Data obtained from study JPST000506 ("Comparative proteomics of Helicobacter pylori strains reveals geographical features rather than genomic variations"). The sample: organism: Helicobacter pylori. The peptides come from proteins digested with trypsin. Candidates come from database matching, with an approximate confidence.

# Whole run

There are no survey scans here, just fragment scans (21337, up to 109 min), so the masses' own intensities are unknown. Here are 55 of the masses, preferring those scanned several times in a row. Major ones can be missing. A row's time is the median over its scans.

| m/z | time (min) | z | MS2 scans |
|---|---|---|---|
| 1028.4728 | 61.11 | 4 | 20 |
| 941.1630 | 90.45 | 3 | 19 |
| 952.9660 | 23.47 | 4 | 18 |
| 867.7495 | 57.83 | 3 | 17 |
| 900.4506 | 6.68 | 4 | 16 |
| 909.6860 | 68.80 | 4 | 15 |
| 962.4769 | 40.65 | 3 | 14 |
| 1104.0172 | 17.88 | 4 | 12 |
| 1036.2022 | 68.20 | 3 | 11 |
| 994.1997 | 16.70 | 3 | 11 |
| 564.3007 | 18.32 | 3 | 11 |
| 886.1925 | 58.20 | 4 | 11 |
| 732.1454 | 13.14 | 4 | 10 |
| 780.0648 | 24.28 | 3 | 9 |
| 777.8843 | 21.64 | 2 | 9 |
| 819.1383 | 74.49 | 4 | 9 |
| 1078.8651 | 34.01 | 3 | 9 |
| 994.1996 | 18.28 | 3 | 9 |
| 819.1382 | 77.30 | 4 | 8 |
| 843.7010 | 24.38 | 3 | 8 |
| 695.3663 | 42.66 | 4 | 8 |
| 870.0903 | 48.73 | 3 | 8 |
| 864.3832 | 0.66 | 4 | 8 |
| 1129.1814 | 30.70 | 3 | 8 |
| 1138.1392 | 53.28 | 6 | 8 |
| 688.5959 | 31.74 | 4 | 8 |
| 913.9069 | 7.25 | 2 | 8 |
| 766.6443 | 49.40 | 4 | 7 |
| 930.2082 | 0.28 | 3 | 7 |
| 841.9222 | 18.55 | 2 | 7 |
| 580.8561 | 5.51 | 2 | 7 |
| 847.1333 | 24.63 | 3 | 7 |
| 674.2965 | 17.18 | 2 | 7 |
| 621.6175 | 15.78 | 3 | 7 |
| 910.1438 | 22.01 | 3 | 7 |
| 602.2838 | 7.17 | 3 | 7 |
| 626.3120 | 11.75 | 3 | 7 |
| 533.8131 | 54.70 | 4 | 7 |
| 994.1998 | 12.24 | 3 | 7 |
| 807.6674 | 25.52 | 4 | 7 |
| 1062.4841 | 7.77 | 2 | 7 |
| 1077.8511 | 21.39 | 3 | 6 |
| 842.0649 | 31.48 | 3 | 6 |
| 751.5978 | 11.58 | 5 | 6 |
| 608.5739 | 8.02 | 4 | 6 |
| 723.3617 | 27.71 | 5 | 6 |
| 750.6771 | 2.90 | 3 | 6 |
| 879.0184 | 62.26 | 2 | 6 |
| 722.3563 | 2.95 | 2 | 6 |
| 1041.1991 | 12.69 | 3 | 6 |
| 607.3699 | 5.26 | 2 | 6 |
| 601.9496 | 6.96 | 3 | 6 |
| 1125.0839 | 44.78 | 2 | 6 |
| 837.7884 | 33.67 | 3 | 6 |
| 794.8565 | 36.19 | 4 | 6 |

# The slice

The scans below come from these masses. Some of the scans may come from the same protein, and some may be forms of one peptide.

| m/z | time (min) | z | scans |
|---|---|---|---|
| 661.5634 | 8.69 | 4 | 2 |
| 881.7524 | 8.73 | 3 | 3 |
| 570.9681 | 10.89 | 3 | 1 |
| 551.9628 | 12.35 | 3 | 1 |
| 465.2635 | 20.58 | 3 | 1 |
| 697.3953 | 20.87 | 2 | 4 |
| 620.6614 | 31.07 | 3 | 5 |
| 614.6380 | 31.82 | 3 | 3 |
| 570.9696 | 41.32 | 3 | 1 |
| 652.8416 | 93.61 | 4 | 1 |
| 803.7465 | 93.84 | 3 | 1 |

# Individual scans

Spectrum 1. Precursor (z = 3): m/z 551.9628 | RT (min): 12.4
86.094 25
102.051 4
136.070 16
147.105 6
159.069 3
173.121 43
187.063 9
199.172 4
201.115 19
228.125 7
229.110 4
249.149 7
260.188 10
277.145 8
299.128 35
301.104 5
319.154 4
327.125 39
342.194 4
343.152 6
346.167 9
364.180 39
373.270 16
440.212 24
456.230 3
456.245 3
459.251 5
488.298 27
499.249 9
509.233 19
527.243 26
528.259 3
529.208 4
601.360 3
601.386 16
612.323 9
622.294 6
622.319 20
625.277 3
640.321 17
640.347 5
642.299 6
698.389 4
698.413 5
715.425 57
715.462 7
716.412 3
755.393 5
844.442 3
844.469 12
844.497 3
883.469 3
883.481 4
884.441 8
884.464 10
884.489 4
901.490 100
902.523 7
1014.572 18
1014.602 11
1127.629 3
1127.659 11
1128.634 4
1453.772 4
Matched peaks: [(901.490, "y8"), (715.425, "y6"), (364.180, "b3"), (488.298, "y4"), (527.243, "b4"), (86.094, "imm L/I"), (440.212, "int. IYY"), (622.319, "b5-H2O"), (509.233, "b4-H2O"), (1014.572, "y9"), (640.321, "b5"), (601.386, "y5"), (373.270, "y3"), (844.469, "y7"), (1127.659, "y10"), (884.464, "y8-NH3"), (346.167, "b3-H2O"), (499.249, "a4"), (884.489, "y8-H2O 13C"), (1453.772, "y12"), (883.481, "y8-H2O"), (698.389, "y6-NH3")]
Best candidate: SIYYLLGENLDLLK
Confidence: very high
Source protein: Chaperone protein HtpG (htpG, P56116)

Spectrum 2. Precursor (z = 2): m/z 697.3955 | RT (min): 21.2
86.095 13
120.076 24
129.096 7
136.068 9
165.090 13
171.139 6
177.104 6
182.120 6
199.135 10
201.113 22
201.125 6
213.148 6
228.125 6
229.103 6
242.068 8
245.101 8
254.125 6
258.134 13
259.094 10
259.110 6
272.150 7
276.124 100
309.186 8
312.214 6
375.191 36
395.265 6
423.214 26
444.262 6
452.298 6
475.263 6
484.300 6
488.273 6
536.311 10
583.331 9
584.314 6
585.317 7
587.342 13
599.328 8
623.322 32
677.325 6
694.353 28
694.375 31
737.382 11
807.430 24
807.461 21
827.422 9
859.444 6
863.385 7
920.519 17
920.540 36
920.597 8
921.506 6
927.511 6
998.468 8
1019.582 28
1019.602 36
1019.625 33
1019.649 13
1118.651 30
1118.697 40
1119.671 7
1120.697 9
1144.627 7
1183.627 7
Matched peaks: [(1118.697, "y10"), (920.540, "y8"), (1019.602, "y9"), (694.375, "y6"), (1118.651, "b10"), (807.461, "y7"), (86.095, "imm L/I"), (536.311, "y4"), (259.110, "b2-NH3")]
Best candidate: FQVVLIASLFEK
Confidence: very high
Source protein: Carbon-nitrogen hydrolase (HPKE_09240, A0A7G1HN49)

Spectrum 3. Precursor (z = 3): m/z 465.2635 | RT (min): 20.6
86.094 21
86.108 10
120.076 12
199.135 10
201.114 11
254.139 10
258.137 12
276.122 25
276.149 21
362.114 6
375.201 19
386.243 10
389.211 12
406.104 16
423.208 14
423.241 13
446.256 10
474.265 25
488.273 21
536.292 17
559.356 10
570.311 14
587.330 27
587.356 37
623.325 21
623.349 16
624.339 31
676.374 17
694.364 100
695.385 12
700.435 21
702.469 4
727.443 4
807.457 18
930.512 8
Matched peaks: [(694.364, "y6"), (587.356, "b5"), (474.265, "b4"), (700.435, "b6"), (86.094, "imm L/I"), (375.201, "b3"), (807.457, "y7"), (676.374, "y6-H2O"), (623.349, "y5"), (559.356, "a5")]
Best candidate: FQVVLIASLFEK
Confidence: high
Source protein: Carbon-nitrogen hydrolase (HPKE_09240, A0A7G1HN49)

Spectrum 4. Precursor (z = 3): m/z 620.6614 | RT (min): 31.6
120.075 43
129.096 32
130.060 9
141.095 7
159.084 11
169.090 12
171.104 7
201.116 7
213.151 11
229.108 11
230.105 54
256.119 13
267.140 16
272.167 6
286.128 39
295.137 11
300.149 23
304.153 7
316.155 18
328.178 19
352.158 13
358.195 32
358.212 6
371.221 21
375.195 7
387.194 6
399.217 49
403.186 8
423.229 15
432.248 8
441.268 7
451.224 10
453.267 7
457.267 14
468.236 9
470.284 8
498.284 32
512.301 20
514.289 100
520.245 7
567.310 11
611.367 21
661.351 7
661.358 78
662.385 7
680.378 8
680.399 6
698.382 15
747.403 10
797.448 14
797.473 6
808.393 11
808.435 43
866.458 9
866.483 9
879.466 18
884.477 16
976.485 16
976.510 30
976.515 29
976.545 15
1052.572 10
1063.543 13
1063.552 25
Matched peaks: [(399.217, "b4"), (498.284, "b5"), (1063.552, "y10"), (797.448, "b8")]
Best candidate: (ac)-GTVVVGELPAGGPRSFFK
Confidence: low
Could also be: ATGM(ox)LTLKTPEWLRAR - very low
The fragments do not clearly separate these candidates.
Source protein: Cytotoxin-associated protein (cagA, A2RBN0), if the peptide is right

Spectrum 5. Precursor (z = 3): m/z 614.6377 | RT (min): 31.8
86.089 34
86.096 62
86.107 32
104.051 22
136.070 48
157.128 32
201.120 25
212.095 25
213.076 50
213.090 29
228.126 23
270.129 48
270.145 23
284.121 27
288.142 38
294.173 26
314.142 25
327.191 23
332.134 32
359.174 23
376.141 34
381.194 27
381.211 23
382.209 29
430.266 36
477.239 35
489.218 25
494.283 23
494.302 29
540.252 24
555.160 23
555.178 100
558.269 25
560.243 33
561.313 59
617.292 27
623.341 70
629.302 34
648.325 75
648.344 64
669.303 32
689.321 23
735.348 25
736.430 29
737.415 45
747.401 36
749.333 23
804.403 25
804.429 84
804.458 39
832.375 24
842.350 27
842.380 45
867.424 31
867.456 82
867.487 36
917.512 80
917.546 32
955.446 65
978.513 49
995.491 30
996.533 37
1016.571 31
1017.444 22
Matched peaks: [(867.456, "y7"), (623.341, "y5"), (86.096, "imm L/I"), (978.513, "y8-NH3"), (736.430, "y6"), (494.302, "y4"), (270.145, "b3-H2O"), (381.211, "y3"), (104.051, "imm M")]
Best candidate: SSIAPDYLQMIELSFK
Confidence: high
Source protein: Chaperone protein DnaJ (dnaJ, A0A1Q2PQG5)

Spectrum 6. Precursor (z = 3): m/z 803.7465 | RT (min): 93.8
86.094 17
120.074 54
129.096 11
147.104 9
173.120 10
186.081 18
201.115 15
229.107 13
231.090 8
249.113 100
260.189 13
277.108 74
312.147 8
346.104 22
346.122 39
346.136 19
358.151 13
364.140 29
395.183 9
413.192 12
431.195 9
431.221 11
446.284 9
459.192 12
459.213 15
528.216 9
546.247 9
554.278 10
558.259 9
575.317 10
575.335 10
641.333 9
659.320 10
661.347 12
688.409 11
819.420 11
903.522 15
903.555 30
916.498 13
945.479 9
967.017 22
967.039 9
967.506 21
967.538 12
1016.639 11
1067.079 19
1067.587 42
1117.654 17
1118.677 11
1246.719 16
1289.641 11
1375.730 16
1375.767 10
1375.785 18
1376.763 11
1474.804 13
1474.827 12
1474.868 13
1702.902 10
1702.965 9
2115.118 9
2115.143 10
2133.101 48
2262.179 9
Matched peaks: [(1067.587, "y19²⁺ 13C"), (903.555, "y8"), (967.017, "y17²⁺"), (1067.079, "y19²⁺"), (346.136, "b3-H2O"), (86.094, "imm L/I"), (1246.719, "y11"), (916.498, "y16²⁺"), (1474.827, "y13"), (1016.639, "y9"), (1376.763, "y12 13C"), (1375.767, "y12"), (2115.143, "y19-H2O"), (575.335, "y5"), (2262.179, "y20"), (1702.965, "y15")]
Best candidate: FESLTEDLVEETISKIESVIK
Confidence: very high
Source protein: a variant or close relative of Chaperone protein DnaK (dnaK, P55994)

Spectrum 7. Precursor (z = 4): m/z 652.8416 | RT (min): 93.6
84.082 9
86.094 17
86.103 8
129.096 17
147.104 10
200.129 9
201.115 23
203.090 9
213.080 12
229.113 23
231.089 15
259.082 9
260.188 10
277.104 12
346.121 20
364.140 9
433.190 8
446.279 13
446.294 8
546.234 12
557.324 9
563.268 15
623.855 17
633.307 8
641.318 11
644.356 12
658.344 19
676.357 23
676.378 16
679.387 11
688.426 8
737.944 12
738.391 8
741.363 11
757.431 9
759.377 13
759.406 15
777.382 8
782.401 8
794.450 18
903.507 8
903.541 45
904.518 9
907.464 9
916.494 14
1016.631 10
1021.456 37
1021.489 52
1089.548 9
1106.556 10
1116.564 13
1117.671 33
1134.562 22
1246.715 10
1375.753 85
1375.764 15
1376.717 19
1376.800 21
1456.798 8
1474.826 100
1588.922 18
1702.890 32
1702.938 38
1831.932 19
Relative to scan 6, the neutral mass is about 199.12 Da heavier. Recurring here: that scan's y8, y9, y11, y12, y13, y15 and y16²⁺.
Matched peaks: [(1474.826, "y13"), (1021.489, "b9"), (903.541, "y8"), (1702.938, "y15"), (1117.671, "y10"), (676.357, "b6"), (1134.562, "b10"), (346.121, "int. TED"), (658.344, "b6-H2O"), (794.450, "y14²⁺"), (623.855, "y11²⁺"), (86.094, "imm L/I"), (563.268, "b5"), (759.406, "b7-H2O"), (1375.764, "y12"), (916.494, "y16²⁺"), (1116.564, "b10-H2O"), (679.387, "y12-H2O²⁺"), (1016.631, "y9"), (1246.715, "y11"), (557.324, "y5-H2O"), (688.426, "y6"), (446.294, "y4"), (1456.798, "y13-H2O")]
Best candidate: AKFESLTEDLVEETISKIESVIK
Confidence: very high
Source protein: a variant or close relative of Chaperone protein DnaK (dnaK, P55994)

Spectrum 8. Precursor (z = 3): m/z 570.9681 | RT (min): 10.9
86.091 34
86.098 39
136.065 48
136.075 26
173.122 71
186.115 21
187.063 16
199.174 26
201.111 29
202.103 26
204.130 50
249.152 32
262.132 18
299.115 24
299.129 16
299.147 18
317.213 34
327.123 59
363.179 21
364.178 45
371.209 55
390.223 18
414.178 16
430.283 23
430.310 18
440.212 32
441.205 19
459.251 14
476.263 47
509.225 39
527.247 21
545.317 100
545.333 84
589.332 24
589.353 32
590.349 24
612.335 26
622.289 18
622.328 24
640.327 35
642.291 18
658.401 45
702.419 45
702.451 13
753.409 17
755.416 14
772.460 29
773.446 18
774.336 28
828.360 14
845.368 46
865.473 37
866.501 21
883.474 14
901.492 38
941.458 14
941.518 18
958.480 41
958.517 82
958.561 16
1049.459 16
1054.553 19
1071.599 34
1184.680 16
Matched peaks: no assignments
Best candidate: not identified

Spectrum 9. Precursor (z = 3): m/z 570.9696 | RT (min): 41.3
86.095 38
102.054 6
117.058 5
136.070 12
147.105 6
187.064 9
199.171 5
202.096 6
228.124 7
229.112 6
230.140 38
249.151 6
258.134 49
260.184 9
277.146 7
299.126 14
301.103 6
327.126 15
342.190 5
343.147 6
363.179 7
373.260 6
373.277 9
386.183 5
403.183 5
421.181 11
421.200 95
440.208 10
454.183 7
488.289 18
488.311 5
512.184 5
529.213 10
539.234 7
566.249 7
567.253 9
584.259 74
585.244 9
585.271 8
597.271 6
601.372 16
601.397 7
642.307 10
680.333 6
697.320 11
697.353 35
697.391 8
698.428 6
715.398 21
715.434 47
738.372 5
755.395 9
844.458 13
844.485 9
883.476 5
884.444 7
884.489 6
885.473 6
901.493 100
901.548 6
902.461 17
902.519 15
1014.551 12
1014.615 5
Compared with scan 1, the neutral mass is about 57.02 Da heavier. Shared peaks include scan 1's y3, y5, y6, y7 and y8. Moved by the same mass: that scan's b3 to 421.200, b5 to 697.353.
Matched peaks: [(901.493, "y8"), (421.200, "b3"), (715.434, "y6"), (86.095, "imm L/I"), (697.353, "b5"), (844.485, "y7"), (373.277, "y3"), (601.397, "y5"), (102.054, "imm E"), (884.489, "y8-NH3"), (883.476, "y8-H2O"), (488.311, "y4")]
Best candidate: (cam)-SIYYLLGENLDLLK
Confidence: moderate
Source protein: Chaperone protein HtpG (htpG, P56116), if the peptide is right

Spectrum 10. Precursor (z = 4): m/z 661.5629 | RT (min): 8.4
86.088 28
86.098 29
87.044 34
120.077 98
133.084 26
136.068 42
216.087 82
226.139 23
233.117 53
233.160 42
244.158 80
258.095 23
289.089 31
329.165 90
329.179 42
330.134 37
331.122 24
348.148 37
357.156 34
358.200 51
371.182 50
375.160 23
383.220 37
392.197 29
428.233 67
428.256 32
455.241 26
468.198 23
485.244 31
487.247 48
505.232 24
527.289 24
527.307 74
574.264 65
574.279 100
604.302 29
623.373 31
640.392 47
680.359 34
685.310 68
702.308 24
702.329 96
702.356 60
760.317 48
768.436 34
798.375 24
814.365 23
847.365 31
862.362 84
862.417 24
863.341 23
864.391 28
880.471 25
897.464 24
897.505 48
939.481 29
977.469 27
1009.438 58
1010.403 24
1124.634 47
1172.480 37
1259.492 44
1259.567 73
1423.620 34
Matched peaks: [(574.279, "y5"), (120.077, "imm F"), (702.329, "y6"), (862.362, "y7"), (527.307, "b5"), (685.310, "y6-NH3"), (1009.438, "y8"), (358.200, "y3"), (760.317, "y12²⁺"), (897.505, "b8"), (487.247, "y4"), (640.392, "b6"), (1124.634, "b10"), (329.179, "b3"), (1172.480, "y9"), (428.256, "b4"), (623.373, "b6-NH3"), (86.098, "imm L/I"), (880.471, "b8-NH3"), (331.122, "int. SEN"), (505.232, "y8²⁺")]
Best candidate: TNLVVLQELNPYSYFC(cam)QSENPK
Confidence: high
Source protein: Carbon-nitrogen hydrolase (HPKE_09240, A0A7G1HN49)

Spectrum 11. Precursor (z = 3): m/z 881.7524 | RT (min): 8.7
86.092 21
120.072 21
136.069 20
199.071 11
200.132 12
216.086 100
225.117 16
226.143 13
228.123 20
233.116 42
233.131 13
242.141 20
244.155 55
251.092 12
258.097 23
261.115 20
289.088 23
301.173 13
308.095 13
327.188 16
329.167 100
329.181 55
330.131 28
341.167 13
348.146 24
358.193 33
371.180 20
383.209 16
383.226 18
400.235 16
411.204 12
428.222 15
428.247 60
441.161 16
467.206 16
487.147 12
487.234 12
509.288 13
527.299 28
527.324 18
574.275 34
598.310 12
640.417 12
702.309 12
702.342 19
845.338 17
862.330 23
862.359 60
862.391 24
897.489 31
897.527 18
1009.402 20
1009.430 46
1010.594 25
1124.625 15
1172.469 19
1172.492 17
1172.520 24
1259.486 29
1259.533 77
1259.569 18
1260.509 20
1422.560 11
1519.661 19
The same neutral mass as scan 10, in a different charge state and at about the same time. The peaks in common include scan 10's b4, b8, b10, y5, y6, y7, y8 and y9.
Matched peaks: [(1259.533, "y10"), (862.359, "y7"), (428.247, "b4"), (329.181, "b3"), (1009.430, "y8"), (574.275, "y5"), (897.489, "b8"), (1010.594, "b9"), (702.342, "y6"), (1519.661, "y12"), (527.324, "b5"), (1172.492, "y9"), (845.338, "y7-NH3"), (1124.625, "b10"), (199.071, "b2-NH3")]
Best candidate: TNLVVLQELNPYSYFC(cam)QSENPK
Confidence: very high
Source protein: Carbon-nitrogen hydrolase (HPKE_09240, A0A7G1HN49)

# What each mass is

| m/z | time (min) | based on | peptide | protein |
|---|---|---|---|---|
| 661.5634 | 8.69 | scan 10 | TNLVVLQELNPYSYFC(cam)QSENPK | Carbon-nitrogen hydrolase (A0A7G1HN49) |
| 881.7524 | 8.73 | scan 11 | TNLVVLQELNPYSYFC(cam)QSENPK | Carbon-nitrogen hydrolase (A0A7G1HN49) |
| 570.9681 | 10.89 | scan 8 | unlabelled | - |
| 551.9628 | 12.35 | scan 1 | SIYYLLGENLDLLK | htpG |
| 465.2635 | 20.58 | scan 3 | FQVVLIASLFEK | Carbon-nitrogen hydrolase (A0A7G1HN49) |
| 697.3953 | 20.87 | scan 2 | FQVVLIASLFEK | Carbon-nitrogen hydrolase (A0A7G1HN49) |
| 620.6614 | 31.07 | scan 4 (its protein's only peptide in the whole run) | (ac)-GTVVVGELPAGGPRSFFK (only a guess) | cagA, if the peptide is right (rests on one peptide) |
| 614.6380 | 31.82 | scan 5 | SSIAPDYLQMIELSFK | dnaJ |
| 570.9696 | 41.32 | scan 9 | (cam)-SIYYLLGENLDLLK (uncertain) | htpG, if the peptide is right |
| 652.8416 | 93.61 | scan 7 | AKFESLTEDLVEETISKIESVIK | a variant or close relative of dnaK |
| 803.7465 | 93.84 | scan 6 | FESLTEDLVEETISKIESVIK | a variant or close relative of dnaK |

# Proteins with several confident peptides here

- Scans 2, 3, 10 and 11: 2 peptides of Carbon-nitrogen hydrolase (HPKE_09240, A0A7G1HN49). These scans cover residues 36-57 and 79-90 of its 293 residues.
- Scans 6 and 7: 2 peptides of Chaperone protein DnaK (dnaK, P55994) or of its close relatives.